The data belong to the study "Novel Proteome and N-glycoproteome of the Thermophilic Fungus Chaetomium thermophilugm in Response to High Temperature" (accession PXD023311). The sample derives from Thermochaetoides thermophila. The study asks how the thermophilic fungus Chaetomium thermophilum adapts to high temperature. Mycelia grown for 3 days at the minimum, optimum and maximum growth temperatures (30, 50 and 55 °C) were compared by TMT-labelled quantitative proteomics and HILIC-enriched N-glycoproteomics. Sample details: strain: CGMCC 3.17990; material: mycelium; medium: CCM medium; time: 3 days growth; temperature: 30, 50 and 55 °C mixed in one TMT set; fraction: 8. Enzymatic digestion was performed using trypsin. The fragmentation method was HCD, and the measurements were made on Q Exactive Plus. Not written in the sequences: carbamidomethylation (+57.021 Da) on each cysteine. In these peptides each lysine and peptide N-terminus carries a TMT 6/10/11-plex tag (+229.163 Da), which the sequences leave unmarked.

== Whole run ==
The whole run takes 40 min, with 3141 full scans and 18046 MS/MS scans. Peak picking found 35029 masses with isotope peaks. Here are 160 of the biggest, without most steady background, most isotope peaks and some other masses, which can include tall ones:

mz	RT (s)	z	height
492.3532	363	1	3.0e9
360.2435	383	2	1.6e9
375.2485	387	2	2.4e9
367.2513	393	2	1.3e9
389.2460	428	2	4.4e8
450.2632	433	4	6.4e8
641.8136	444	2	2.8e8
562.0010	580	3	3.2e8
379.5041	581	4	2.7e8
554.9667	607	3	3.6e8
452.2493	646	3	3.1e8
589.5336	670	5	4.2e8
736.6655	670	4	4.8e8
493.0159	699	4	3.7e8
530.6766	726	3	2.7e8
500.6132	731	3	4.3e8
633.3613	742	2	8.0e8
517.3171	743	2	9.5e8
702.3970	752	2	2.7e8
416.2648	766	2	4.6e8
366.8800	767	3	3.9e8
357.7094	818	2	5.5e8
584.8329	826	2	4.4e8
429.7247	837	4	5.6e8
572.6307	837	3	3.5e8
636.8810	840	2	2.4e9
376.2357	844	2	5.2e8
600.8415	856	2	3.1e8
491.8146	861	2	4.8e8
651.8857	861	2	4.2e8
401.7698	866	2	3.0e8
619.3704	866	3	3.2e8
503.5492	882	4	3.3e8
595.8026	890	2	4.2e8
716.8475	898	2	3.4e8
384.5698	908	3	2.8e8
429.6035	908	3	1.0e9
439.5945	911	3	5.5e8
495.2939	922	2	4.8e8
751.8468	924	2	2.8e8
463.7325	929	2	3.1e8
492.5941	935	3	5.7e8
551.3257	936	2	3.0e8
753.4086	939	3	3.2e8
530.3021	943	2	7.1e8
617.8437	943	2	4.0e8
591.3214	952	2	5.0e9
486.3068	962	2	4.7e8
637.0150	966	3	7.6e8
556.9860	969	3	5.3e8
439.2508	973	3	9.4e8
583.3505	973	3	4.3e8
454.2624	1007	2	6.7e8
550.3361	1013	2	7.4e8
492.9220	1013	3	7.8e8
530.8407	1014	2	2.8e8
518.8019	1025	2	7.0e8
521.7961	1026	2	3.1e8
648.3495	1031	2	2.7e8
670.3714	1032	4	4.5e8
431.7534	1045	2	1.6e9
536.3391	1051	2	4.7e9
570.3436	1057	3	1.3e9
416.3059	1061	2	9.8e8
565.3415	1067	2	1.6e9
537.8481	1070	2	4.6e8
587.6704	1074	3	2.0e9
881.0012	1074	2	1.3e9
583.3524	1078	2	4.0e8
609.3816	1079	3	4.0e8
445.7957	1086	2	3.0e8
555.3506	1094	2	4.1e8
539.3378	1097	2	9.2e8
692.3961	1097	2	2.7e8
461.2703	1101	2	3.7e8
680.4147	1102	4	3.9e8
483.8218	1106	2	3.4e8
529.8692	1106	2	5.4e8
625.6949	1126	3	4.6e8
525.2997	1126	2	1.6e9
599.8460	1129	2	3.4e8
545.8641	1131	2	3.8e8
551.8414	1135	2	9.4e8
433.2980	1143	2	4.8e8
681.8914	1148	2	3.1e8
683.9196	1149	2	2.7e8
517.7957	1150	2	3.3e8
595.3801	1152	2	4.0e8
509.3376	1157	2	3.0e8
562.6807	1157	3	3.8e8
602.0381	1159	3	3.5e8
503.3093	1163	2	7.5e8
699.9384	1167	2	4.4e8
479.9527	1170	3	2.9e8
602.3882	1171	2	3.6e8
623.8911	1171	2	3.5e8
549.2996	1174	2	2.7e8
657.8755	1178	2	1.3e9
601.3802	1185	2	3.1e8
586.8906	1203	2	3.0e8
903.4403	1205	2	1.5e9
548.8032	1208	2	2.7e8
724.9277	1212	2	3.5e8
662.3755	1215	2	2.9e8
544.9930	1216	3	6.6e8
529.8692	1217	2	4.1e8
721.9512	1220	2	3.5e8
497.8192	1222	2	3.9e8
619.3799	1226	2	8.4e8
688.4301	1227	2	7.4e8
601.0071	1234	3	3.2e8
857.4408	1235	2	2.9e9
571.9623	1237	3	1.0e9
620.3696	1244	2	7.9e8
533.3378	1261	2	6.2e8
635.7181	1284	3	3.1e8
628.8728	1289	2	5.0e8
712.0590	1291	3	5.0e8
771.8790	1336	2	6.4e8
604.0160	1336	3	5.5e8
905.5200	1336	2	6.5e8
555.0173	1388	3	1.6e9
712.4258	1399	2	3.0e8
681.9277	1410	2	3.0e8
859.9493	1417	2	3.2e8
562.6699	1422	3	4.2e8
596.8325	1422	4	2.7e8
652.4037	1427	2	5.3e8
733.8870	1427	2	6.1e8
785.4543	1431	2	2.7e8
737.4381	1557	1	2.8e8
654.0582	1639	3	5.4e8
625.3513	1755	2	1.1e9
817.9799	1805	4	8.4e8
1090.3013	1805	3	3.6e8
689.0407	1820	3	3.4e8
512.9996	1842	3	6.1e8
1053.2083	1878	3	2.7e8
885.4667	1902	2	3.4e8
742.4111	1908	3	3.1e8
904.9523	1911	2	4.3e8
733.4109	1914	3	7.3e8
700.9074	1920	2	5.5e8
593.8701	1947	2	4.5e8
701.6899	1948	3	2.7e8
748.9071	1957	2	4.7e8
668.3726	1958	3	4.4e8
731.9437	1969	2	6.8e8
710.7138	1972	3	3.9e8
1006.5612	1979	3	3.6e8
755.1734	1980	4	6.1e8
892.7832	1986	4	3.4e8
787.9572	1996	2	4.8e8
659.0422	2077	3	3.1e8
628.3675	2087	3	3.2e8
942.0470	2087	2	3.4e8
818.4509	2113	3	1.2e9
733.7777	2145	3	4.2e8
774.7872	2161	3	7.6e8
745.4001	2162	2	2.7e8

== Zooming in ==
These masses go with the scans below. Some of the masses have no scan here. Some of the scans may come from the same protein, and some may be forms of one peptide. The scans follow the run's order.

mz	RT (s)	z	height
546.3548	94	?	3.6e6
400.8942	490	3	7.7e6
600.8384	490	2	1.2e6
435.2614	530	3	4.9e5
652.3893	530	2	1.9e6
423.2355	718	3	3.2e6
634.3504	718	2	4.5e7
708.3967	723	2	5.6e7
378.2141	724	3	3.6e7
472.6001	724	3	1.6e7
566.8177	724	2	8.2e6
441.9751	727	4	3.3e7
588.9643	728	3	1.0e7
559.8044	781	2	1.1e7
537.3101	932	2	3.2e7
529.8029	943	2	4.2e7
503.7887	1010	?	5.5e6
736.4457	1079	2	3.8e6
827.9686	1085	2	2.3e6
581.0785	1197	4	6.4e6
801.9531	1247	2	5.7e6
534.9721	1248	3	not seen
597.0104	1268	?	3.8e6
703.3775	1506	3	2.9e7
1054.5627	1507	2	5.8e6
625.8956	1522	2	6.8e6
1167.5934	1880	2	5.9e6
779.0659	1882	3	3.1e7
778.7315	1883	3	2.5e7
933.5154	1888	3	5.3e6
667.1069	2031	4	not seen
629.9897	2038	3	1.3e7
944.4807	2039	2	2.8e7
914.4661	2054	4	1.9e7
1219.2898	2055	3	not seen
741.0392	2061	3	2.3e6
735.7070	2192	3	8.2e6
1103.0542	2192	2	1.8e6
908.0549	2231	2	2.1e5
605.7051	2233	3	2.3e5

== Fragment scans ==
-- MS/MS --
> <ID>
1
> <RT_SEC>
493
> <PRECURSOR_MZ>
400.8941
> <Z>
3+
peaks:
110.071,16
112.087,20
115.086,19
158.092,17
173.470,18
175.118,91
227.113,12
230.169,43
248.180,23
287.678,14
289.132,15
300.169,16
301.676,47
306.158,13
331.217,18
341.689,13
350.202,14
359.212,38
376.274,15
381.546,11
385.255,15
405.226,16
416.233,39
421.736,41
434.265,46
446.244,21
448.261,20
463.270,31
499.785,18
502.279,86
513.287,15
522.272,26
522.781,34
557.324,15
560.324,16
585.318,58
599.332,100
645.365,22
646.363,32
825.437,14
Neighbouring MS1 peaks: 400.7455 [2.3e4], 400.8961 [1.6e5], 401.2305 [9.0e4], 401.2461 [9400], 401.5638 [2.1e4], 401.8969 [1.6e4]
Peak assignments:
  175.118 y1 +R
  306.158 y2 +M
  405.226 y3 +V
  502.279 y4 +P
  599.332 y5 +P
  300.169 y5++
  421.736 y7++ +SR
  359.212 b1 +E
  446.244 b2 +S
  301.676 b3++ +R
  350.202 b4++ +P
  448.261 b6++ +PV
  158.092 y1-NH3
  289.132 y2-NH3
  825.437 y7-NH3
  585.318 b3-NH3
  341.689 b4-NH3++
  331.217 a1
  112.087 Imm-R-NH3
  230.169 whole tag
Likeliest peptide: ESRPPVMR - 99%

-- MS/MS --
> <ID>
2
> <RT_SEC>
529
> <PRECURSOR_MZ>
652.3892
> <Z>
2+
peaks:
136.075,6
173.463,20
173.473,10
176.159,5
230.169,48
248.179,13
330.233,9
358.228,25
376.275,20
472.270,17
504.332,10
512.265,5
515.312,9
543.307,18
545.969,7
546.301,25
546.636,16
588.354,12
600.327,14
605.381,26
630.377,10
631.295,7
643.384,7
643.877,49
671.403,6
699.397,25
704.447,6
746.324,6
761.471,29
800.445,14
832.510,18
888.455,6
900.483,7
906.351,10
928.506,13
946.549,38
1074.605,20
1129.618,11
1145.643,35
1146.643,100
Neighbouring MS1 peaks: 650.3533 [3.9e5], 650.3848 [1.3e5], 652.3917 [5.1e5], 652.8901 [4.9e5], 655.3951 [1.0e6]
Peak assignments:
  376.275 y1 +K
  504.332 y2 +Q
  605.381 y3 +T
  704.447 y4 +V
  761.471 y5 +G
  832.510 y6 +A
  946.549 y7 +N
  358.228 b1 +Q
  472.270 b2 +N
  543.307 b3 +A
  600.327 b4 +G
  699.397 b5 +V
  800.445 b6 +T
  928.506 b7 +Q
  588.354 y3-NH3
  330.233 a1
  515.312 a3
  671.403 a5
  643.384 precursor-H2O++
  643.877 precursor-NH3++
  230.169 whole tag
Likeliest peptide: QNAGVTQK - 99%

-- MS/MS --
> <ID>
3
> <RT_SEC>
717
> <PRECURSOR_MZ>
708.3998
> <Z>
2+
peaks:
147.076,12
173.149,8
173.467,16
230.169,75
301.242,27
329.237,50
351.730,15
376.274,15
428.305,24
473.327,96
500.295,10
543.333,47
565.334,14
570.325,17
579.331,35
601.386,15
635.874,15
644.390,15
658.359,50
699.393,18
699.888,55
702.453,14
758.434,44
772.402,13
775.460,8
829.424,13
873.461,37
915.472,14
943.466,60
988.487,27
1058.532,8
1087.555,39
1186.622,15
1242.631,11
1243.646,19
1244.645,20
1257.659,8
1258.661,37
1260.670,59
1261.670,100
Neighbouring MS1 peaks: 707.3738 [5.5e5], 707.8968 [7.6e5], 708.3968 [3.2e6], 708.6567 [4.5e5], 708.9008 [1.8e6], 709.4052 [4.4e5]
Peak assignments:
  376.274 y1 +K
  473.327 y2 +P
  644.390 y4 +GN
  758.434 y5 +N
  873.461 y6 +D
  988.487 y7 +D
  1087.555 y8 +V
  329.237 b1 +V
  428.305 b2 +V
  543.333 b3 +D
  658.359 b4 +D
  772.402 b5 +N
  829.424 b6 +G
  943.466 b7 +N
  301.242 a1
  915.472 a7
  699.393 precursor-H2O++
  699.888 precursor-NH3++
  230.169 whole tag
Likeliest peptide: VVDDNGNPK - 99%

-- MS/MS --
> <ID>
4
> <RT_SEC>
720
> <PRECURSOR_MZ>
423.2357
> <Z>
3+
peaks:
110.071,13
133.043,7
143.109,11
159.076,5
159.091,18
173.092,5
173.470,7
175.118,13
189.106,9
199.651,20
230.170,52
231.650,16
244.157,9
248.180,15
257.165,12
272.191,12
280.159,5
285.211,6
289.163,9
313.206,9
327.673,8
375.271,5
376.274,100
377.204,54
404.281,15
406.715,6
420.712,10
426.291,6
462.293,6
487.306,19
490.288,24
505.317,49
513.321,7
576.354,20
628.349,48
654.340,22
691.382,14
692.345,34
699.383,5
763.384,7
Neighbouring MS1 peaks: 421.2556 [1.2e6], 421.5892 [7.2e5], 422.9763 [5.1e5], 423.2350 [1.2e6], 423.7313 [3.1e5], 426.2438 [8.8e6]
Peak assignments:
  376.274 y1 +K
  505.317 y2 +E
  576.354 y3 +A
  691.382 y4 +D
  377.204 b1 +M[Oxidation]
  490.288 b2 +I
  692.345 b4 +SD
  763.384 b5 +A
  487.306 y2-H2O
  244.157 y2-H2O++
  426.291 b2-CH4SO
  513.321 b3-CH4SO
  628.349 b4-CH4SO
  699.383 b5-CH4SO
  462.293 a2
  230.170 whole tag
Likeliest peptide: M[Oxidation]ISDAEK - 99%

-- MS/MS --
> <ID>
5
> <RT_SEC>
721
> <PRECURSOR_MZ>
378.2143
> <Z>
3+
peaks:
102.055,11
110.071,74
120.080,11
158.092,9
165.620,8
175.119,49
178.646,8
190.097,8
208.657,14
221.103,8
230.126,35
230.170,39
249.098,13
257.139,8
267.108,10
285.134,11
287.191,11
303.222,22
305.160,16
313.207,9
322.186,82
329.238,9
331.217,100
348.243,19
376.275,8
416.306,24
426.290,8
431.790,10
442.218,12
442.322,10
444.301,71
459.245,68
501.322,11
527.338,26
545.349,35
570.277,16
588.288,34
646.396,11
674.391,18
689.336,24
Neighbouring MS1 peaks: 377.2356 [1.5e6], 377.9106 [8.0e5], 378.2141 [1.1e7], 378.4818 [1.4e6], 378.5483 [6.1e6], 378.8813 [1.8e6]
Peak assignments:
  175.119 y1 +R
  322.186 y2 +F
  459.245 y3 +H
  230.126 y3++
  588.288 y4 +E
  689.336 y5 +T
  331.217 b1 +T
  444.301 b2 +I
  545.349 b3 +T
  674.391 b4 +E
  158.092 y1-NH3
  305.160 y2-NH3
  442.218 y3-NH3
  570.277 y4-H2O
  426.290 b2-H2O
  527.338 b3-H2O
  303.222 a1
  416.306 a2
  646.396 a4
  249.098 int. EH-H2O
  257.139 int. HF-CO
  267.108 int. EH
  285.134 int. HF
  102.055 Imm-E
  110.071 Imm-H
  120.080 Imm-F
  230.170 whole tag
Likeliest peptide: TITEHFR - 99%

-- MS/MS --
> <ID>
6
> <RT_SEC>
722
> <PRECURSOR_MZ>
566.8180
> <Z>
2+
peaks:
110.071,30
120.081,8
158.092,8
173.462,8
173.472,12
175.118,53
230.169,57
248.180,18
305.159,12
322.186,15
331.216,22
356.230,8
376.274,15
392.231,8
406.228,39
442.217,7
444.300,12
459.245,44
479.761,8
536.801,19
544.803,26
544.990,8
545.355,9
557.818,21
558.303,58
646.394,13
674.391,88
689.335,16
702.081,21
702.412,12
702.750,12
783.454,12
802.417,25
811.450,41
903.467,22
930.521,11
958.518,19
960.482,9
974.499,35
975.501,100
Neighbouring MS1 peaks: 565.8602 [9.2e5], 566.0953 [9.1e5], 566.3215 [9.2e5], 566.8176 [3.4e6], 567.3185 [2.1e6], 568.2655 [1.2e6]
Same neutral mass as scan 5, at another charge and at about the same time. Shared peaks include scan 5's b1, b2, b4, y1, y2, y3 and y5.
Peak assignments:
  175.118 y1 +R
  322.186 y2 +F
  459.245 y3 +H
  689.335 y5 +TE
  802.417 y6 +I
  331.216 b1 +T
  444.300 b2 +I
  674.391 b4 +TE
  811.450 b5 +H
  406.228 b5++
  958.518 b6 +F
  479.761 b6++
  158.092 y1-NH3
  305.159 y2-NH3
  442.217 y3-NH3
  646.394 a4
  783.454 a5
  930.521 a6
  558.303 precursor-NH3++
  110.071 Imm-H
  120.081 Imm-F
  230.169 whole tag
Likeliest peptide: TITEHFR - 99%

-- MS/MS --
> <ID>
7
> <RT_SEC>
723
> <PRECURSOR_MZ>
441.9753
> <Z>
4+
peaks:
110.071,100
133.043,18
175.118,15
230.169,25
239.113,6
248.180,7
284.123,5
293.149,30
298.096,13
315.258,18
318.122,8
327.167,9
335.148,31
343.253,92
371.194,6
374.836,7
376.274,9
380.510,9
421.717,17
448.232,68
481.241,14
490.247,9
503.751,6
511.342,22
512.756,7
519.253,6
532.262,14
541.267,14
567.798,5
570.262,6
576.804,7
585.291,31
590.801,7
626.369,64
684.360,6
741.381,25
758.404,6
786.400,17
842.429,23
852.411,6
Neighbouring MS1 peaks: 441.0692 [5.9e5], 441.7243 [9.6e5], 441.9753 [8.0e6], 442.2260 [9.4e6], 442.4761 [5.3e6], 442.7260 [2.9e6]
Peak assignments:
  175.118 y1 +R
  335.148 y2 +C
  448.232 y3 +L
  585.291 y4 +H
  293.149 y4++
  684.360 y5 +V
  741.381 y6 +G
  371.194 y6++
  842.429 y7 +T
  421.717 y7++
  490.247 y8++ +H
  327.167 y8+++
  570.262 y9++ +C
  380.510 y9+++
  343.253 b1 +L
  511.342 b3 +PA
  626.369 b4 +D
  786.400 b5 +C
  512.756 b7++ +HT
  541.267 b8++ +G
  590.801 b9++ +V
  318.122 y2-NH3
  481.241 y8-H2O++
  503.751 b7-H2O++
  532.262 b8-H2O++
  315.258 a1
  758.404 a5
  239.113 int. HT
  284.123 int. PAD
  298.096 int. CH
  110.071 Imm-H
  133.043 Imm-C(cam)
  230.169 whole tag
Likeliest peptide: LPADCHTGVHLCR - 99%

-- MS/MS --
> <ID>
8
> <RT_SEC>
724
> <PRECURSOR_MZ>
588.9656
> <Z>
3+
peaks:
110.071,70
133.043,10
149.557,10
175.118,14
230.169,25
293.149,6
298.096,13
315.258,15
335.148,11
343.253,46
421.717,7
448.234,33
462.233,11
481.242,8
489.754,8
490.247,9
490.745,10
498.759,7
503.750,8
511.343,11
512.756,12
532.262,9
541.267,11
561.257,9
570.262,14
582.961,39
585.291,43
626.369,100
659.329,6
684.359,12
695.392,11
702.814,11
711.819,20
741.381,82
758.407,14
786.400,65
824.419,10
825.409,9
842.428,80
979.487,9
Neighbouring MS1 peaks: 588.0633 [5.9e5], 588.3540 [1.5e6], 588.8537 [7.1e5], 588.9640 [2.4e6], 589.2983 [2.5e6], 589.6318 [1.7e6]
The same neutral mass as scan 7, in a different charge state and at about the same time. Recurring here: that scan's y4, y4++, y5, y6, y7, y7++, y8++ and y9++.
Peak assignments:
  175.118 y1 +R
  335.148 y2 +C
  448.234 y3 +L
  585.291 y4 +H
  293.149 y4++
  684.359 y5 +V
  741.381 y6 +G
  842.428 y7 +T
  421.717 y7++
  979.487 y8 +H
  490.247 y8++
  570.262 y9++ +C
  711.819 y12++ +PAD
  343.253 b1 +L
  511.343 b3 +PA
  626.369 b4 +D
  786.400 b5 +C
  462.233 b6++ +H
  512.756 b7++ +T
  541.267 b8++ +G
  659.329 b10++ +VH
  824.419 y7-H2O
  825.409 y7-NH3
  481.242 y8-H2O++
  561.257 y9-H2O++
  702.814 y12-H2O++
  503.750 b7-H2O++
  532.262 b8-H2O++
  315.258 a1
  758.407 a5
  582.961 precursor-H2O+++
  298.096 int. CH
  110.071 Imm-H
  133.043 Imm-C(cam)
  230.169 whole tag
  490.745 y8++ M+1
Likeliest peptide: LPADCHTGVHLCR - 99%

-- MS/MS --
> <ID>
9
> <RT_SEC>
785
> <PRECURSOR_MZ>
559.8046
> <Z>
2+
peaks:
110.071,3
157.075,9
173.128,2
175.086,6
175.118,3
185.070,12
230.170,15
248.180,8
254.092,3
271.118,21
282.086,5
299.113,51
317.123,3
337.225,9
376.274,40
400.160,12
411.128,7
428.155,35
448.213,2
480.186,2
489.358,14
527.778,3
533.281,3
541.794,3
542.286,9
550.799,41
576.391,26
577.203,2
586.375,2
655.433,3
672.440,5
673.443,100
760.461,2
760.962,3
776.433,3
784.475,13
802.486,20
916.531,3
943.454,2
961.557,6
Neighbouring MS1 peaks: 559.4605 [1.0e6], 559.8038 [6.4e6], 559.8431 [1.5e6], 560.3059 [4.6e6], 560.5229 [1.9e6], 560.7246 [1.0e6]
Peak assignments: -
Likeliest peptide: no reliable match

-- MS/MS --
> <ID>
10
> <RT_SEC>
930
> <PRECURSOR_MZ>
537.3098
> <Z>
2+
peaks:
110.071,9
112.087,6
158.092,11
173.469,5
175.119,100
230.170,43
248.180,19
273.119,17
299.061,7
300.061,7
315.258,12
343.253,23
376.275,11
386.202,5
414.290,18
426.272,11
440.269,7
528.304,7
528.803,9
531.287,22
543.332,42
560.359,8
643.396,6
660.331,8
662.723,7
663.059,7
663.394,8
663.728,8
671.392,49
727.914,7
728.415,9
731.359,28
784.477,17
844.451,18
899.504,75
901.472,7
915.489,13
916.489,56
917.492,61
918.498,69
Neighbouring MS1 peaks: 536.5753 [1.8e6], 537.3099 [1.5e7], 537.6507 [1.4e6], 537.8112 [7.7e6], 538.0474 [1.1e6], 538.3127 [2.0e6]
Peak assignments:
  175.119 y1 +R
  531.287 y4 +QLD
  660.331 y5 +E
  343.253 b1 +L
  414.290 b2 +A
  543.332 b3 +E
  671.392 b4 +Q
  784.477 b5 +L
  899.504 b6 +D
  158.092 y1-NH3
  273.119 y2-NH3
  386.202 y3-NH3
  315.258 a1
  643.396 a4
  528.304 precursor-H2O++
  112.087 Imm-R-NH3
  230.170 whole tag
  528.803 precursor-H2O++ M+1
Likeliest peptide: LAEQLDR - 99%

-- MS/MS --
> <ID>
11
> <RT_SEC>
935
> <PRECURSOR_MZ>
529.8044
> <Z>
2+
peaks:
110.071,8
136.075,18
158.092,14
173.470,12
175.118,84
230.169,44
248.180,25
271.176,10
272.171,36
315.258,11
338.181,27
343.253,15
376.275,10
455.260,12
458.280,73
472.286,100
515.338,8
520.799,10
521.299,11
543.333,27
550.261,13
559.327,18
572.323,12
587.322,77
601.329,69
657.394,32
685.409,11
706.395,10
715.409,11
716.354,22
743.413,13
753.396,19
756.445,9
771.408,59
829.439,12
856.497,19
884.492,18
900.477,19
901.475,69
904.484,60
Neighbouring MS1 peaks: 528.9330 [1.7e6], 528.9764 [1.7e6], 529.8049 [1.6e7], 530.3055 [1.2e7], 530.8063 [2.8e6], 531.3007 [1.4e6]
Peak assignments:
  175.118 y1 +R
  472.286 y4 +PSL
  601.329 y5 +E
  716.354 y6 +D
  343.253 b1 +I
  458.280 b2 +D
  587.322 b3 +E
  771.408 b5 +PS
  884.492 b6 +L
  158.092 y1-NH3
  271.176 y2-NH3
  455.260 y4-NH3
  753.396 b5-H2O
  315.258 a1
  559.327 a3
  743.413 a5
  856.497 a6
  520.799 precursor-H2O++
  230.169 whole tag
  521.299 precursor-H2O++ M+1
Likeliest peptide: IDEPSLR - 85%; alternatively something unlisted - 15%

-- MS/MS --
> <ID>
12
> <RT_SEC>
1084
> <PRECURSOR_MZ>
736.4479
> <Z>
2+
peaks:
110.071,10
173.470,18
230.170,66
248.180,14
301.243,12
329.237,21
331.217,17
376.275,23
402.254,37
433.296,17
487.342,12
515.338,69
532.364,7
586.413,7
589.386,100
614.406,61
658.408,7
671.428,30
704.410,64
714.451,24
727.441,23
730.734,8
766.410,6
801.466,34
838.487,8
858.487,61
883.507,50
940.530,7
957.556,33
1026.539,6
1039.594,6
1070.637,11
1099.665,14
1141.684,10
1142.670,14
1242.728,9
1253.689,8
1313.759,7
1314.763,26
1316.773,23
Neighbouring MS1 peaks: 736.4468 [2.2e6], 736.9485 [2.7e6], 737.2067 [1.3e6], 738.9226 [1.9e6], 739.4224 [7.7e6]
Peak assignments:
  376.275 y1 +K
  433.296 y2 +G
  532.364 y3 +V
  589.386 y4 +G
  704.410 y5 +N[Deamidated]
  801.466 y6 +P
  858.487 y7 +G
  957.556 y8 +V
  1070.637 y9 +L
  1141.684 y10 +A
  331.217 b1 +T
  402.254 b2 +A
  515.338 b3 +L
  614.406 b4 +V
  671.428 b5 +G
  883.507 b7 +PN[Deamidated]
  940.530 b8 +G
  1039.594 b9 +V
  487.342 a3
  586.413 a4
  727.441 precursor-H2O++
  230.170 whole tag
Likeliest peptide: TALVGPN[Deamidated]GVGK - 99%

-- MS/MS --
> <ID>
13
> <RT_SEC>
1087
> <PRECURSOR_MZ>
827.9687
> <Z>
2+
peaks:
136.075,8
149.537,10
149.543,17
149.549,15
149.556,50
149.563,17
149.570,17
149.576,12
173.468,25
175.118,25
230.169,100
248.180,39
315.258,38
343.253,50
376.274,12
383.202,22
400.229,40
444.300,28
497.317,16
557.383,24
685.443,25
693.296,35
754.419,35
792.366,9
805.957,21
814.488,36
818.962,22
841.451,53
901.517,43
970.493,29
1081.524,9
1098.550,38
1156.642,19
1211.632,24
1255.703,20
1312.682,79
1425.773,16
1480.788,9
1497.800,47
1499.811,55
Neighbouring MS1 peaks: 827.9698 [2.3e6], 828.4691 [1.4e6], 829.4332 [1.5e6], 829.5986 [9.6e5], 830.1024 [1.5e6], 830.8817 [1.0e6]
Peak assignments:
  175.118 y1 +R
  400.229 y4 +PAG
  754.419 y8
  841.451 y9 +S
  970.493 y10 +E
  1098.550 y11 +Q
  1211.632 y12 +L
  1312.682 y13 +T
  343.253 b1 +I
  444.300 b2 +T
  557.383 b3 +L
  685.443 b4 +Q
  814.488 b5 +E
  901.517 b6 +S
  1156.642 b9 +PGT
  1255.703 b10 +V
  383.202 y4-NH3
  1081.524 y11-NH3
  315.258 a1
  818.962 precursor-H2O++
  230.169 whole tag
Likeliest peptide: ITLQESPGTVPAGR - 99%

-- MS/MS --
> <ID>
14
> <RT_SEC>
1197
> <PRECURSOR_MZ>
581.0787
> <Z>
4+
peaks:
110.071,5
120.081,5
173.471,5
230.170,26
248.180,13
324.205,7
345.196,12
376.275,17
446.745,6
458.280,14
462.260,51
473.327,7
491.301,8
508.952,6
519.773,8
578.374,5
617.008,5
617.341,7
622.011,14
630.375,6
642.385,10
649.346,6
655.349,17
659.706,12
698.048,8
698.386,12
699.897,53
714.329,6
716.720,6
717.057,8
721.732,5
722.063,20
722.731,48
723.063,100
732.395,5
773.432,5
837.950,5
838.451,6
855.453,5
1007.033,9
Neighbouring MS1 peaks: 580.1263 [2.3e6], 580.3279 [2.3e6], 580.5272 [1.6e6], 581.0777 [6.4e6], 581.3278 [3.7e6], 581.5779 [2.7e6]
Peak assignments:
  376.275 y1 +K
  491.301 y2 +D
  324.205 y3++ +R
  462.260 y5++ +FE
  519.773 y6++ +D
  508.952 y8+++ +KE
  622.011 y11+++ +PLE
  659.706 y12+++ +I
  345.196 b1 +D
  458.280 b2 +I
  642.385 b7++
  699.897 b8++ +D
  773.432 b9++ +F
  837.950 b10++ +E
  649.346 b12+++ +RD
  630.375 y3-NH3
  120.081 Imm-F
  230.170 whole tag
  838.451 b10++ M+1
Likeliest peptide: DIPLEKEDFERDK - 99%

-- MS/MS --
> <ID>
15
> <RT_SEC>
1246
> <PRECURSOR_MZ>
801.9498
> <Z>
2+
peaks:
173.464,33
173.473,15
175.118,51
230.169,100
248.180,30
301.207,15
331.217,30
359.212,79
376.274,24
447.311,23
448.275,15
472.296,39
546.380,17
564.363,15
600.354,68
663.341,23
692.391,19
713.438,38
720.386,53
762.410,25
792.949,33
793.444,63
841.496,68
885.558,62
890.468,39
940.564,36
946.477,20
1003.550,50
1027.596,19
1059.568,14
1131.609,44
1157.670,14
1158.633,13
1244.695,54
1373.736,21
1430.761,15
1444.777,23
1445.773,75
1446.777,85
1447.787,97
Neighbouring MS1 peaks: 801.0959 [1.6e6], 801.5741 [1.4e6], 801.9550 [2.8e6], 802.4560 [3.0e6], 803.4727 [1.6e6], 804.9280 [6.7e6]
Peak assignments:
  175.118 y1 +R
  663.341 y6
  762.410 y7 +V
  890.468 y8 +Q
  1003.550 y9 +L
  1131.609 y10 +Q
  1244.695 y11 +L
  359.212 b1 +E
  472.296 b2 +L
  600.354 b3 +Q
  713.438 b4 +L
  841.496 b5 +Q
  940.564 b6 +V
  1027.596 b7 +S
  331.217 a1
  792.949 precursor-H2O++
  793.444 precursor-NH3++
  230.169 whole tag
Likeliest peptide: ELQLQVSNSSLR - 99%

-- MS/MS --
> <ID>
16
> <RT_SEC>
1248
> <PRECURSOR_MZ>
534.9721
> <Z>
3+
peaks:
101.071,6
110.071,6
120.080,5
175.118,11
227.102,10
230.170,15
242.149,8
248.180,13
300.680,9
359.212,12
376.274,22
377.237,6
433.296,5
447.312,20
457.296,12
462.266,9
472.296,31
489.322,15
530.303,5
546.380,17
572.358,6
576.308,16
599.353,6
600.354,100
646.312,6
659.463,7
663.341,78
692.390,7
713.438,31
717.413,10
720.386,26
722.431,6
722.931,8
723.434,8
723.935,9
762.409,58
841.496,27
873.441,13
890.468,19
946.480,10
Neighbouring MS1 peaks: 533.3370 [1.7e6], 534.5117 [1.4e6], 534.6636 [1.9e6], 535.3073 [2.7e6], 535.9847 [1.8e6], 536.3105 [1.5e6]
The same neutral mass as scan 15, at another charge and at about the same time. Shared peaks include that scan's b2, b3, b4, b5, y1, y6, y7 and y8.
Peak assignments:
  175.118 y1 +R
  462.266 y4 +SSL
  576.308 y5 +N
  663.341 y6 +S
  762.409 y7 +V
  890.468 y8 +Q
  359.212 b1 +E
  472.296 b2 +L
  600.354 b3 +Q
  713.438 b4 +L
  841.496 b5 +Q
  646.312 y6-NH3
  873.441 y8-NH3
  572.358 a3
  242.149 int. LQ
  101.071 Imm-Q
  230.170 whole tag
Likeliest peptide: ELQLQVSNSSLR - 99%

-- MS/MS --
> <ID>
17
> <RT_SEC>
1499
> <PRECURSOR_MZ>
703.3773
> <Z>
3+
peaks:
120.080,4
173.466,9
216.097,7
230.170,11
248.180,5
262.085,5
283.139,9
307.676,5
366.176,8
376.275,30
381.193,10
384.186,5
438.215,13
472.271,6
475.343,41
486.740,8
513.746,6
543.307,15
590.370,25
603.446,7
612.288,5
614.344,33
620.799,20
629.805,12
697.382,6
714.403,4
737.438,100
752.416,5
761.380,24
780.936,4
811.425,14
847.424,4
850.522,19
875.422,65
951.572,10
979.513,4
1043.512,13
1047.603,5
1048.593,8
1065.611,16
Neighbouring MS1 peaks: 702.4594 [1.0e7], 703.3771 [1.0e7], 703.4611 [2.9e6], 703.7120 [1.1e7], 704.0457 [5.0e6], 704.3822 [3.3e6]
Peak assignments:
  376.275 y1 +K
  475.343 y2 +V
  590.370 y3 +D
  737.438 y4 +F
  850.522 y5 +I
  951.572 y6 +T
  1065.611 y7 +N
  472.271 b2 +NQ
  543.307 b3 +A
  614.344 b4 +A
  761.380 b5 +M[Oxidation]
  875.422 b6 +N
  1043.512 b8 +PA
  1047.603 y7-H2O
  1048.593 y7-NH3
  697.382 b5-CH4SO
  811.425 b6-CH4SO
  979.513 b8-CH4SO
  847.424 a6
  216.097 int. NT
  262.085 int. M[Oxidation]N
  283.139 int. NPA
  384.186 int. PANT
  120.080 Imm-F
  230.170 whole tag
Likeliest peptide: NQAAM[Oxidation]NPANTIFDVK - 99%

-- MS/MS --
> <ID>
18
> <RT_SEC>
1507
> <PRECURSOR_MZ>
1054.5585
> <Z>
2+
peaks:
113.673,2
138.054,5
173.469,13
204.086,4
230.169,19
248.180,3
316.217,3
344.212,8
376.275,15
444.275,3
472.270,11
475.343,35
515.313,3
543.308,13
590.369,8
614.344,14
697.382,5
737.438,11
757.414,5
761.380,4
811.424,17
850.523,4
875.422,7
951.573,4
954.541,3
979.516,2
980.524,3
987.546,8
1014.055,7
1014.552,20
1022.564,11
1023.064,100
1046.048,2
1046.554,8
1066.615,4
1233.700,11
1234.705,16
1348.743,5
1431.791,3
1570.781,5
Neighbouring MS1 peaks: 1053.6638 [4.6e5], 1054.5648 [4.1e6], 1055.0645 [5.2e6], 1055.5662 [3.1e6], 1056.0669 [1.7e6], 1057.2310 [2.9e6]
Same neutral mass as scan 17, at another charge and at about the same time. Shared peaks include scan 17's b5, b6, y1, y2, y3, y4, y5 and y6.
Peak assignments:
  376.275 y1 +K
  475.343 y2 +V
  590.369 y3 +D
  737.438 y4 +F
  850.523 y5 +I
  951.573 y6 +T
  1233.700 y9 +PAN
  344.212 b1 +N
  472.270 b2 +Q
  543.308 b3 +A
  614.344 b4 +A
  761.380 b5 +M[Oxidation]
  875.422 b6 +N
  697.382 b5-CH4SO
  811.424 b6-CH4SO
  979.516 b8-CH4SO
  316.217 a1
  444.275 a2
  515.313 a3
  1022.564 precursor-CH4SO++
  1046.048 precursor-NH3++
  230.169 whole tag
  980.524 b8-CH4SO M+1
  1234.705 y9 M+1
Likeliest peptide: NQAAM[Oxidation]NPANTIFDVK - 99%

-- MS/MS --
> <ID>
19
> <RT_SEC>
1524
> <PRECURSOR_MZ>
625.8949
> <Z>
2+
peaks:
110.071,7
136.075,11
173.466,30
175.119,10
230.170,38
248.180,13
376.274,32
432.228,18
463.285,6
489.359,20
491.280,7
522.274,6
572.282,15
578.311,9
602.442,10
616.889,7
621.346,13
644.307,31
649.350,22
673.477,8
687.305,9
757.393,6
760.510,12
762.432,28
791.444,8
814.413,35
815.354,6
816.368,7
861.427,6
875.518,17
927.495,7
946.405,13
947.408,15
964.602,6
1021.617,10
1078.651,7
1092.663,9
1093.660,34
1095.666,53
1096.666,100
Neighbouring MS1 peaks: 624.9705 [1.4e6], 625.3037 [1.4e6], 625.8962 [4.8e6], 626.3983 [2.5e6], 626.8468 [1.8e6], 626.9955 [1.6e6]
Peak assignments:
  376.274 y1 +K
  489.359 y2 +L
  602.442 y3 +I
  673.477 y4 +A
  760.510 y5 +S
  964.602 y7 +GF
  491.280 b3 +GGF
  578.311 b4 +S
  649.350 b5 +A
  762.432 b6 +I
  875.518 b7 +L
  463.285 a3
  616.889 precursor-H2O++
  230.170 whole tag
Likeliest peptide: GGFSAILK - 99%

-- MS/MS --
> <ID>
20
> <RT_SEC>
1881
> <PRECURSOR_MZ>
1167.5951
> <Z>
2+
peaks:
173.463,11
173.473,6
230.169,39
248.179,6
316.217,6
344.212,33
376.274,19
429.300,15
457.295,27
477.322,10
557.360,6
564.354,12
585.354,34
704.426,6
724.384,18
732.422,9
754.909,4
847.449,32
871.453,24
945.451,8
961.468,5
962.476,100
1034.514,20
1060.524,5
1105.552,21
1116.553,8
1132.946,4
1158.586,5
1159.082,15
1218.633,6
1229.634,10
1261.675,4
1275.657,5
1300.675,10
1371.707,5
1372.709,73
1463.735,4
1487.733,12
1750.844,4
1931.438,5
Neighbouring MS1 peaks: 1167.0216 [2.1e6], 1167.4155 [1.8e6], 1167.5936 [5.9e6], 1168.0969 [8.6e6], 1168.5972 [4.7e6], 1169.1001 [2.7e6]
Peak assignments:
  376.274 y1 +K
  477.322 y2 +T
  564.354 y3 +S
  724.384 y4 +C
  871.453 y5 +F
  1034.514 y6 +Y
  1105.552 y7 +A
  1218.633 y8 +L
  1275.657 y9 +G
  1372.709 y10 +P
  1487.733 y11 +D
  344.212 b1 +N
  457.295 b2 +I
  585.354 b3 +Q
  732.422 b4 +F
  847.449 b5 +D
  962.476 b6 +D
  1116.553 b8 +PG
  1229.634 b9 +L
  1300.675 b10 +A
  1463.735 b11 +Y
  945.451 b6-NH3
  316.217 a1
  429.300 a2
  557.360 a3
  704.426 a4
  1158.586 precursor-H2O++
  1159.082 precursor-NH3++
  230.169 whole tag
Likeliest peptide: NIQFDDPGLAYFCSTK - 99%

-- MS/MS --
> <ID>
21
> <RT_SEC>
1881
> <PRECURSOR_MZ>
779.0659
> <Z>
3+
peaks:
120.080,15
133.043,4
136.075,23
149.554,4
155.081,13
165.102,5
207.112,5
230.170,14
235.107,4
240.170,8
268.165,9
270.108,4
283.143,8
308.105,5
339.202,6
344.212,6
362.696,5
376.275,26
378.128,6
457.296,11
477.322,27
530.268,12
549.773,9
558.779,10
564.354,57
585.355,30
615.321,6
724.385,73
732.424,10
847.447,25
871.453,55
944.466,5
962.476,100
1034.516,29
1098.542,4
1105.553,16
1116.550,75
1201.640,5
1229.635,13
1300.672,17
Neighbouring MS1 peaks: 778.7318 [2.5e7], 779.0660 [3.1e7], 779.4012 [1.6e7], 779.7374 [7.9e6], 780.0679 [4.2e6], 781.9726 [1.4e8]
Peak assignments:
  376.275 y1 +K
  477.322 y2 +T
  564.354 y3 +S
  724.385 y4 +C
  362.696 y4++
  871.453 y5 +F
  1034.516 y6 +Y
  1105.553 y7 +A
  344.212 b1 +N
  457.296 b2 +I
  585.355 b3 +Q
  732.424 b4 +F
  847.447 b5 +D
  962.476 b6 +D
  1116.550 b8 +PG
  1229.635 b9 +L
  1300.672 b10 +A
  944.466 b6-H2O
  1098.542 b8-H2O
  1201.640 a9
  155.081 int. PG
  207.112 int. AY-CO
  235.107 int. AY
  268.165 int. PGL
  270.108 int. DPG
  308.105 int. FC
  339.202 int. PGLA
  378.128 int. FDD
  120.080 Imm-F
  133.043 Imm-C(cam)
  136.075 Imm-Y
  230.170 whole tag
Likeliest peptide: NIQFDDPGLAYFCSTK picked at isotope +1 - 99%

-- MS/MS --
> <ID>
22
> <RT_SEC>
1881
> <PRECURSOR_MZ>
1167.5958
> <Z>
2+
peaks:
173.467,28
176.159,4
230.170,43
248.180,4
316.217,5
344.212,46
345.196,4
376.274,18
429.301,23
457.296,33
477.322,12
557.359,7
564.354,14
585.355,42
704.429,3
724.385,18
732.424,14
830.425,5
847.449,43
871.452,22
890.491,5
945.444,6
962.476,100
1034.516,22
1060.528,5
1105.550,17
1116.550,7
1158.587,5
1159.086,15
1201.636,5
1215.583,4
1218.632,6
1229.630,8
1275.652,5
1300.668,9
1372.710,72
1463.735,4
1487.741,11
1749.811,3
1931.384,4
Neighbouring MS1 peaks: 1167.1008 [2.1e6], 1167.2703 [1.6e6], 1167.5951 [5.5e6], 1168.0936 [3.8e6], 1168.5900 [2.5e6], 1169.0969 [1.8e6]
The same precursor as scan 20 and at about the same time. Shared peaks include that scan's y4, y5, y6, y7, y8, y9, y10 and y11.
Peak assignments:
  376.274 y1 +K
  477.322 y2 +T
  564.354 y3 +S
  724.385 y4 +C
  871.452 y5 +F
  1034.516 y6 +Y
  1105.550 y7 +A
  1218.632 y8 +L
  1275.652 y9 +G
  1372.710 y10 +P
  1487.741 y11 +D
  344.212 b1 +N
  457.296 b2 +I
  585.355 b3 +Q
  732.424 b4 +F
  847.449 b5 +D
  962.476 b6 +D
  1116.550 b8 +PG
  1229.630 b9 +L
  1300.668 b10 +A
  1463.735 b11 +Y
  830.425 b5-NH3
  945.444 b6-NH3
  316.217 a1
  429.301 a2
  557.359 a3
  704.429 a4
  1201.636 a9
  1158.587 precursor-H2O++
  1159.086 precursor-NH3++
  230.170 whole tag
Likeliest peptide: NIQFDDPGLAYFCSTK - 99%

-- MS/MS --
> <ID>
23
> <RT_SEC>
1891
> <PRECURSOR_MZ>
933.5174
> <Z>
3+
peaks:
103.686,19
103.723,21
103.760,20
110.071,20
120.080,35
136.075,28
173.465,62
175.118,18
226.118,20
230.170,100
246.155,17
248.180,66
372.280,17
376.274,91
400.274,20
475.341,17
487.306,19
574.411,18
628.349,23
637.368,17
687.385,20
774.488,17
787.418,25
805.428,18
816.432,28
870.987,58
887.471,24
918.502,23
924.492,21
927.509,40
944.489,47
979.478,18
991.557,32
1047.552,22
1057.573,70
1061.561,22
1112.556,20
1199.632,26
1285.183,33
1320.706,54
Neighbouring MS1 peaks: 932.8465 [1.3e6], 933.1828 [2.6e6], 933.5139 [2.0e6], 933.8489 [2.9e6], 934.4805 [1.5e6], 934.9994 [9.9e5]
Peak assignments:
  376.274 y1 +K
  475.341 y2 +V
  574.411 y3 +V
  637.368 y9++
  870.987 y13++
  991.557 y16++ +AGL
  1199.632 y20++
  400.274 b2 +GI
  487.306 b3 +S
  687.385 b5 +AE
  816.432 b6 +E
  887.471 b7 +A
  944.489 b8 +G
  1057.573 b9 +L
  1112.556 b19++
  372.280 a2
  927.509 precursor-NH3+++
  226.118 int. PQ
  230.170 whole tag
Likeliest peptide: GISAEEAGLPQIEEEAVRDVVK picked at isotope +1 - 99%

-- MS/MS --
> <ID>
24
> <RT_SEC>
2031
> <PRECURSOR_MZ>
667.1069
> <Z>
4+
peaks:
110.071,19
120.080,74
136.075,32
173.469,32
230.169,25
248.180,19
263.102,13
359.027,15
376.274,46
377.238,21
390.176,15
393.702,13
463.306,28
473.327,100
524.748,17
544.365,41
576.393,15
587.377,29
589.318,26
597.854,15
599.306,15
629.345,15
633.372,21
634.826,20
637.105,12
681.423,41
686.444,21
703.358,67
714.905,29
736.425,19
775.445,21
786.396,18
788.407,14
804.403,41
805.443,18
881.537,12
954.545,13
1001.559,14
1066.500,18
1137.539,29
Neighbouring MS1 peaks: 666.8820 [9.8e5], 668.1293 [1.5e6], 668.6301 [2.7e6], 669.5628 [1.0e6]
Peak assignments:
  376.274 y1 +K
  473.327 y2 +P
  544.365 y3 +A
  681.423 y4 +H
  881.537 y6 +TV
  597.854 y9++ +IEA
  633.372 y10++ +A
  714.905 y11++ +Y
  377.238 b1 +F
  589.318 b3 +PD
  703.358 b4 +N
  804.403 b5 +T
  1066.500 b7 +FD
  1137.539 b8 +A
  786.396 b5-H2O
  263.102 int. FD
  110.071 Imm-H
  120.080 Imm-F
  136.075 Imm-Y
  230.169 whole tag
Likeliest peptide: FPDNTFDAVYAIEATVHAPK picked at isotope +1 - 99%

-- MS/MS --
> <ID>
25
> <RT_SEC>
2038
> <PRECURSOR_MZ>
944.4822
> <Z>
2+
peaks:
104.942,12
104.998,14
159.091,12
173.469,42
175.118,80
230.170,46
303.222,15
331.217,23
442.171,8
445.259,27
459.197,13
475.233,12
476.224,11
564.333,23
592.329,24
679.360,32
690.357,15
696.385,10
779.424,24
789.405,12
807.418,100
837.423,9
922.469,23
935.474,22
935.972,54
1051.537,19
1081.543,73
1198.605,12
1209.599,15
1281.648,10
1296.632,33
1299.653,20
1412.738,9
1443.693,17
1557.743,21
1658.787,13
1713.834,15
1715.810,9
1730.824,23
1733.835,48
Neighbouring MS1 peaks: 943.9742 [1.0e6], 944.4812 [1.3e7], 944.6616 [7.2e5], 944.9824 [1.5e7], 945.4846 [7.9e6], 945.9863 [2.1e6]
Peak assignments:
  175.118 y1 +R
  476.224 y3 +WD
  690.357 y5 +TI
  837.423 y6 +F
  1081.543 y8 +PF
  1209.599 y9 +Q
  1296.632 y10 +S
  1443.693 y11 +F
  1557.743 y12 +N
  331.217 b1 +T
  445.259 b2 +N
  592.329 b3 +F
  679.360 b4 +S
  807.418 b5 +Q
  1051.537 b7 +PF
  1198.605 b8 +F
  1299.653 b9 +T
  1412.738 b10 +I
  1713.834 b12 +WD
  459.197 y3-NH3
  789.405 b5-H2O
  1281.648 b9-H2O
  303.222 a1
  564.333 a3
  779.424 a5
  935.474 precursor-H2O++
  935.972 precursor-NH3++
  159.091 Imm-W
  230.170 whole tag
Likeliest peptide: TNFSQPFFTIWDR - 99%

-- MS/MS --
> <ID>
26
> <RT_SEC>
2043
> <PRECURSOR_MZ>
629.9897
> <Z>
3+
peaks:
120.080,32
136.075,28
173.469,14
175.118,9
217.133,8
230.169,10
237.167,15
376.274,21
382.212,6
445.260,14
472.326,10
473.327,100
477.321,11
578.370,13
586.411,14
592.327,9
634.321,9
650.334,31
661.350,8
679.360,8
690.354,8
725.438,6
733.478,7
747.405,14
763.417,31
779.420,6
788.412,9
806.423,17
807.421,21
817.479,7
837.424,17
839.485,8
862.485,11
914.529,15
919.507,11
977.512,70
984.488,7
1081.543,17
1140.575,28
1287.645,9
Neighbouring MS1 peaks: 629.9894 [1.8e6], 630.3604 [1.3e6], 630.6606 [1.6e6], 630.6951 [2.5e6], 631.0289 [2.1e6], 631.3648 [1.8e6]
Same neutral mass as scan 25, in a different charge state and at about the same time. Recurring here: scan 25's b2, b3, b4, b5, y1, y5, y6 and y8.
Peak assignments:
  175.118 y1 +R
  690.354 y5
  837.424 y6 +F
  984.488 y7 +F
  1081.543 y8 +P
  445.260 b2 +TN
  592.327 b3 +F
  679.360 b4 +S
  807.421 b5 +Q
  661.350 b4-H2O
  779.420 a5
  120.080 Imm-F
  230.169 whole tag
Likeliest peptide: TNFSQPFFTIWDR - 99%

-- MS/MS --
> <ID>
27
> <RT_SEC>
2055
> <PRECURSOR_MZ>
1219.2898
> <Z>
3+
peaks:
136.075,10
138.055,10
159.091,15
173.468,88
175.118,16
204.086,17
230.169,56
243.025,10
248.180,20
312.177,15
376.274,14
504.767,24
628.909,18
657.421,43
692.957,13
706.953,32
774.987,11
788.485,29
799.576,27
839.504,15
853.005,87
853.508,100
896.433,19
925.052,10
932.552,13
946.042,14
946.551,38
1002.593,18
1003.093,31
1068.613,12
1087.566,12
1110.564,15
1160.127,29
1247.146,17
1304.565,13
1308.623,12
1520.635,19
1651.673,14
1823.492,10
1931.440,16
Peak assignments:
  175.118 y1 +R
  312.177 y2 +H
  896.433 y7
  799.576 b3 +VLK
  628.909 b8++
  657.421 b9++ +G
  706.953 b10++ +V
  788.485 b11++ +Y
  853.005 b12++ +E
  946.042 b13++ +W
  1002.593 b14++ +L
  136.075 Imm-Y
  159.091 Imm-W
  230.169 whole tag
  853.508 b12++ M+1
  946.551 b13++ M+1
  1003.093 b14++ M+1
Likeliest peptide: VLKPGGVFGVYEWLMTDEYDNNNLEHR picked at isotope +2 - 80%; alternatively something unlisted - 20%

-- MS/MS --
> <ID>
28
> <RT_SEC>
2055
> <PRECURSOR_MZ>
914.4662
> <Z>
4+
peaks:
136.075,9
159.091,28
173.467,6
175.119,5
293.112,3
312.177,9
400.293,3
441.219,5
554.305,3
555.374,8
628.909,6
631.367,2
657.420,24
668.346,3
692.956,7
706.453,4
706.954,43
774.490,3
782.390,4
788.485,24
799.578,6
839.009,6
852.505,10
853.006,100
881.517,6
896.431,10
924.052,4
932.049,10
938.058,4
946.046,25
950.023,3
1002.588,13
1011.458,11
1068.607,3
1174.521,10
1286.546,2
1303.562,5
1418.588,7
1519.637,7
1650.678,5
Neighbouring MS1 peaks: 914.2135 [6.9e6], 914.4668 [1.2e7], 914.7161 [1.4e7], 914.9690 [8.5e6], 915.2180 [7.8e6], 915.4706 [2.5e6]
Peak assignments:
  175.119 y1 +R
  312.177 y2 +H
  441.219 y3 +E
  554.305 y4 +L
  668.346 y5 +N
  782.390 y6 +N
  896.431 y7 +N
  1011.458 y8 +D
  1174.521 y9 +Y
  1303.562 y10 +E
  1418.588 y11 +D
  1519.637 y12 +T
  1650.678 y13 +M
  799.578 b3 +VLK
  400.293 b3++
  555.374 b7++
  628.909 b8++ +F
  657.420 b9++ +G
  706.954 b10++ +V
  788.485 b11++ +Y
  853.006 b12++ +E
  946.046 b13++ +W
  1002.588 b14++ +L
  1286.546 y10-NH3
  293.112 int. YE
  136.075 Imm-Y
  159.091 Imm-W
Likeliest peptide: VLKPGGVFGVYEWLMTDEYDNNNLEHR picked at isotope +1 - 99%

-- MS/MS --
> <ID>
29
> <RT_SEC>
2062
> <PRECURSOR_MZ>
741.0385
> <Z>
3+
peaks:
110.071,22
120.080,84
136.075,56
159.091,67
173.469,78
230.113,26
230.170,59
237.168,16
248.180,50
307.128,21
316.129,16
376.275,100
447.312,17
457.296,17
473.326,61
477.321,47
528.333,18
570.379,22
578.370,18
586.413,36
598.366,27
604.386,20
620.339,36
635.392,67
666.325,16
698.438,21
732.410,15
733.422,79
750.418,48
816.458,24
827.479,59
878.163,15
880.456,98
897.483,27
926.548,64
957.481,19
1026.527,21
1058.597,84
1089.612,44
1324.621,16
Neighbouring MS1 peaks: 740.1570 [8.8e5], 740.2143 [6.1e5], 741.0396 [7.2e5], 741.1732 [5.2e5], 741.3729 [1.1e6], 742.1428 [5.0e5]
Peak assignments:
  376.275 y1 +K
  477.321 y2 +T
  578.370 y3 +T
  635.392 y4 +G
  750.418 y5 +D
  897.483 y6 +F
  1026.527 y7 +E
  620.339 b3 +FWG
  733.422 b4 +L
  880.456 b5 +M[Oxidation]
  1324.621 b8 +WEE
  732.410 y5-H2O
  816.458 b5-CH4SO
  316.129 int. WE
  120.080 Imm-F
  159.091 Imm-W
  230.170 whole tag
Likeliest peptide: FWGLM[Oxidation]WEEFDGTTK - 99%

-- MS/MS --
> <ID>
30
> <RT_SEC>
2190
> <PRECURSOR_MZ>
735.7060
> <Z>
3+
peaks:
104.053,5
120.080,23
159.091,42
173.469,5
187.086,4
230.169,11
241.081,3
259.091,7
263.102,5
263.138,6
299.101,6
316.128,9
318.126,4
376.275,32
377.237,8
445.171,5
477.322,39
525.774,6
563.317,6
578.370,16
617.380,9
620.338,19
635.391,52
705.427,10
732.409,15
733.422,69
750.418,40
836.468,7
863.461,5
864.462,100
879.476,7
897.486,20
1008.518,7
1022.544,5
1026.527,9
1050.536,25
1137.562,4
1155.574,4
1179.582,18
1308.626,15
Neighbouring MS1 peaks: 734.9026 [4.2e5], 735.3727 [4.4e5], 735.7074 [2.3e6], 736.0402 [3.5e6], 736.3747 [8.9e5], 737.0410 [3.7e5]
Relative to scan 29, the neutral mass is about 16.00 Da lighter. The peaks in common include that scan's b4, y1, y2, y3, y4, y5, y6 and y7. Shifted by that mass: that scan's b5 to 864.462, b8 to 1308.626.
Peak assignments:
  376.275 y1 +K
  477.322 y2 +T
  578.370 y3 +T
  635.391 y4 +G
  750.418 y5 +D
  897.486 y6 +F
  1026.527 y7 +E
  1155.574 y8 +E
  377.237 b1 +F
  563.317 b2 +W
  620.338 b3 +G
  733.422 b4 +L
  864.462 b5 +M
  1050.536 b6 +W
  1179.582 b7 +E
  1308.626 b8 +E
  617.380 y4-H2O
  732.409 y5-H2O
  879.476 y6-H2O
  1008.518 y7-H2O
  1137.562 y8-H2O
  705.427 a4
  836.468 a5
  1022.544 a6
  241.081 int. EE-H2O
  259.091 int. EE
  263.102 int. FD
  316.128 int. WE
  318.126 int. MW
  445.171 int. WEE
  104.053 Imm-M
  120.080 Imm-F
  159.091 Imm-W
  230.169 whole tag
Likeliest peptide: FWGLMWEEFDGTTK - 99%

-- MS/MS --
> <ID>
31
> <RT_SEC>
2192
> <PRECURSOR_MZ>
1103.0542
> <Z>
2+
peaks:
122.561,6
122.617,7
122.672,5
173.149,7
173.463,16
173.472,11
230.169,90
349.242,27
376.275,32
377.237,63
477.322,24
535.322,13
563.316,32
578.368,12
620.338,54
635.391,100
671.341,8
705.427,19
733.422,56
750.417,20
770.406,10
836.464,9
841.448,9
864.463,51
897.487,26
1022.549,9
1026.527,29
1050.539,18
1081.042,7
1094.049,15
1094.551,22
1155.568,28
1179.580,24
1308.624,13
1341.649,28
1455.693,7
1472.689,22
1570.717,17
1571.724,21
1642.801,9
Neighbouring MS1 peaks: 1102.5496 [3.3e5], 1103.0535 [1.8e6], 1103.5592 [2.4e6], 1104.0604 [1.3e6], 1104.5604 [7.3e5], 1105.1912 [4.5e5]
The same neutral mass as scan 30, in a different charge state and at about the same time. Recurring here: scan 30's y1, y2, y3, y4, y5, y6, y7 and y8.
Peak assignments:
  376.275 y1 +K
  477.322 y2 +T
  578.368 y3 +T
  635.391 y4 +G
  750.417 y5 +D
  897.487 y6 +F
  1026.527 y7 +E
  1155.568 y8 +E
  1341.649 y9 +W
  1472.689 y10 +M
  1642.801 y12 +GL
  377.237 b1 +F
  563.316 b2 +W
  620.338 b3 +G
  733.422 b4 +L
  864.463 b5 +M
  1050.539 b6 +W
  1179.580 b7 +E
  1308.624 b8 +E
  1455.693 b9 +F
  1570.717 b10 +D
  349.242 a1
  535.322 a2
  705.427 a4
  836.464 a5
  1022.549 a6
  1094.049 precursor-H2O++
  1094.551 precursor-NH3++
  230.169 whole tag
  1571.724 b10 M+1
Likeliest peptide: FWGLMWEEFDGTTK - 99%

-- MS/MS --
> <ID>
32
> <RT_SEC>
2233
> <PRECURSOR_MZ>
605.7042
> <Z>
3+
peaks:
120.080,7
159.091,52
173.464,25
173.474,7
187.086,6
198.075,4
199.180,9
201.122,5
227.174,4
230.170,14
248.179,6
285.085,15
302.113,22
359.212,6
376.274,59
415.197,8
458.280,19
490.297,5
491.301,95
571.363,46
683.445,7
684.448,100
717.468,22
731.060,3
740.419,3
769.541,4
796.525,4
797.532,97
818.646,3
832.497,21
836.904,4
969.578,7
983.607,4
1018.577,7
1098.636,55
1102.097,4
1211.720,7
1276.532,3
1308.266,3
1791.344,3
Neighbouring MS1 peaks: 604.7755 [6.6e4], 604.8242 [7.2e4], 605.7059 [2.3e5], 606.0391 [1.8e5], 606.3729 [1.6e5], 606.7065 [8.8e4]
Peak assignments:
  376.274 y1 +K
  491.301 y2 +D
  717.468 y4 +LI
  832.497 y5 +D
  1018.577 y6 +W
  359.212 b1 +E
  458.280 b2 +V
  571.363 b3 +I
  684.448 b4 +L
  797.532 b5 +L
  983.607 b6 +W
  1098.636 b7 +D
  1211.720 b8 +L
  769.541 a5
  199.180 int. IL-CO
  227.174 int. IL
  302.113 int. WD
  415.197 int. LWD
  159.091 Imm-W
  230.170 whole tag
Likeliest peptide: EVILLWDLIDK - 99%

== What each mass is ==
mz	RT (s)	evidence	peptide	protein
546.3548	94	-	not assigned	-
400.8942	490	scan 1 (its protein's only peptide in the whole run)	ESRPPVMR	Putative ADP-ribosylation factor (G0S756) (rests on one peptide)
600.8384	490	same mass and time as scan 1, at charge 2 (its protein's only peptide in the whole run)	ESRPPVMR	Putative ADP-ribosylation factor (G0S756) (rests on one peptide)
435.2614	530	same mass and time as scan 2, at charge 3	QNAGVTQK	Putative ADP-ribosylation factor-binding protein (G0S2J7)
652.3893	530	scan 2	QNAGVTQK	Putative ADP-ribosylation factor-binding protein (G0S2J7)
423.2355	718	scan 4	M[Oxidation]ISDAEK	SSB1
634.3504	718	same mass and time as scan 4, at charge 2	M[Oxidation]ISDAEK	SSB1
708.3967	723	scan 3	VVDDNGNPK	SSB1
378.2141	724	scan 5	TITEHFR	Anthranilate phosphoribosyltransferase-like protein (G0S6G1)
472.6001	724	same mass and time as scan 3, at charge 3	VVDDNGNPK	SSB1
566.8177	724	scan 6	TITEHFR	Anthranilate phosphoribosyltransferase-like protein (G0S6G1)
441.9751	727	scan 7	LPADCHTGVHLCR	5-methyltetrahydropteroyltriglutamate-homocysteine S-methyltransferase-like protein (G0RYS8)
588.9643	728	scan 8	LPADCHTGVHLCR	5-methyltetrahydropteroyltriglutamate-homocysteine S-methyltransferase-like protein (G0RYS8)
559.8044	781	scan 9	not assigned	-
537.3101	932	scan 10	LAEQLDR	Putative ABC transporter protein (G0SH54)
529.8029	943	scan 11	IDEPSLR	Anthranilate phosphoribosyltransferase-like protein (G0S6G1)
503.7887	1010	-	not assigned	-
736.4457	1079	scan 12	TALVGPN[Deamidated]GVGK	Putative ABC transporter protein (G0SH54)
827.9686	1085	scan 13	ITLQESPGTVPAGR	DNA replication licensing factor MCM2 (G0SEB9)
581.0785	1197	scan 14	DIPLEKEDFERDK	Sterol 24-C-methyltransferase (G0RYD9)
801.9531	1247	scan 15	ELQLQVSNSSLR	Putative ADP-ribosylation factor-binding protein (G0S2J7)
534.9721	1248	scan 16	ELQLQVSNSSLR	Putative ADP-ribosylation factor-binding protein (G0S2J7)
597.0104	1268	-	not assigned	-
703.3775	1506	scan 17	NQAAM[Oxidation]NPANTIFDVK	SSB1
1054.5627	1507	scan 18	NQAAM[Oxidation]NPANTIFDVK	SSB1
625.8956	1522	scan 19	GGFSAILK	Sterol 24-C-methyltransferase (G0RYD9)
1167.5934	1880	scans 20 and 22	NIQFDDPGLAYFCSTK	5-methyltetrahydropteroyltriglutamate-homocysteine S-methyltransferase-like protein (G0RYS8)
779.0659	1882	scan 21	NIQFDDPGLAYFCSTK picked at isotope +1	5-methyltetrahydropteroyltriglutamate-homocysteine S-methyltransferase-like protein (G0RYS8)
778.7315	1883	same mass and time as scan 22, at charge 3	NIQFDDPGLAYFCSTK	5-methyltetrahydropteroyltriglutamate-homocysteine S-methyltransferase-like protein (G0RYS8)
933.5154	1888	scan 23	GISAEEAGLPQIEEEAVRDVVK picked at isotope +1	5-methyltetrahydropteroyltriglutamate-homocysteine S-methyltransferase-like protein (G0RYS8)
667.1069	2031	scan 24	FPDNTFDAVYAIEATVHAPK picked at isotope +1	Sterol 24-C-methyltransferase (G0RYD9)
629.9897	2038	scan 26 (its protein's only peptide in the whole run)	TNFSQPFFTIWDR	Fatty acid hydroxylase domain-containing protein (G0SHH2) (rests on one peptide)
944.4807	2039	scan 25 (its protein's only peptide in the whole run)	TNFSQPFFTIWDR	Fatty acid hydroxylase domain-containing protein (G0SHH2) (rests on one peptide)
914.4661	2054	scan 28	VLKPGGVFGVYEWLMTDEYDNNNLEHR picked at isotope +1	Sterol 24-C-methyltransferase (G0RYD9)
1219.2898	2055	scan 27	VLKPGGVFGVYEWLMTDEYDNNNLEHR picked at isotope +2 (uncertain)	Sterol 24-C-methyltransferase (G0RYD9), if the peptide is right
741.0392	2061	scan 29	FWGLM[Oxidation]WEEFDGTTK	5-methyltetrahydropteroyltriglutamate-homocysteine S-methyltransferase-like protein (G0RYS8)
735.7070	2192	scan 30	FWGLMWEEFDGTTK	5-methyltetrahydropteroyltriglutamate-homocysteine S-methyltransferase-like protein (G0RYS8)
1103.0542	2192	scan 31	FWGLMWEEFDGTTK	5-methyltetrahydropteroyltriglutamate-homocysteine S-methyltransferase-like protein (G0RYS8)
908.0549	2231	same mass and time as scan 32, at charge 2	EVILLWDLIDK	DNA replication licensing factor MCM2 (G0SEB9)
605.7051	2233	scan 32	EVILLWDLIDK	DNA replication licensing factor MCM2 (G0SEB9)

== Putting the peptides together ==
- Scans 2, 15 and 16: 2 peptides of Putative ADP-ribosylation factor-binding protein (CTHT_0017470, G0S2J7, Chaetomium thermophilum). These scans cover residues 525-536 and 594-601 of its 644 residues.
- Scans 3, 4, 17 and 18: 3 peptides of Ribosome-associated molecular chaperone SSB1 (SSB1, G0SCU5, Chaetomium thermophilum). These scans cover residues 60-74, 97-105 and 523-529 of its 614 residues.
- Scans 5, 6 and 11: 2 peptides of Anthranilate phosphoribosyltransferase-like protein (CTHT_0034800, G0S6G1, Chaetomium thermophilum). These scans cover residues 88-94 and 299-305 of its 424 residues.
- Scans 7, 8, 20, 21, 22, 23, 29, 30 and 31: 4 peptides of 5-methyltetrahydropteroyltriglutamate-homocysteine S-methyltransferase-like protein (CTHT_0007760, G0RYS8, Chaetomium thermophilum). These scans cover residues 29-50, 70-83, 202-217 and 250-262 of its 401 residues.
- Scans 10 and 12: 2 peptides of Putative ABC transporter protein (CTHT_0068740, G0SH54, Chaetomium thermophilum). These scans cover residues 66-72 and 435-445 of its 625 residues.
- Scans 13 and 32: 2 peptides of DNA replication licensing factor MCM2 (CTHT_0063200, G0SEB9, Chaetomium thermophilum). These scans cover residues 393-406 and 412-422 of its 893 residues.
- Scans 14, 19, 24 and 28: 4 peptides of Sterol 24-C-methyltransferase (CTHT_0006340, G0RYD9, Chaetomium thermophilum). These scans cover residues 7-19, 34-41, 195-214 and 225-251 of its 382 residues. Scan 27 may belong here too.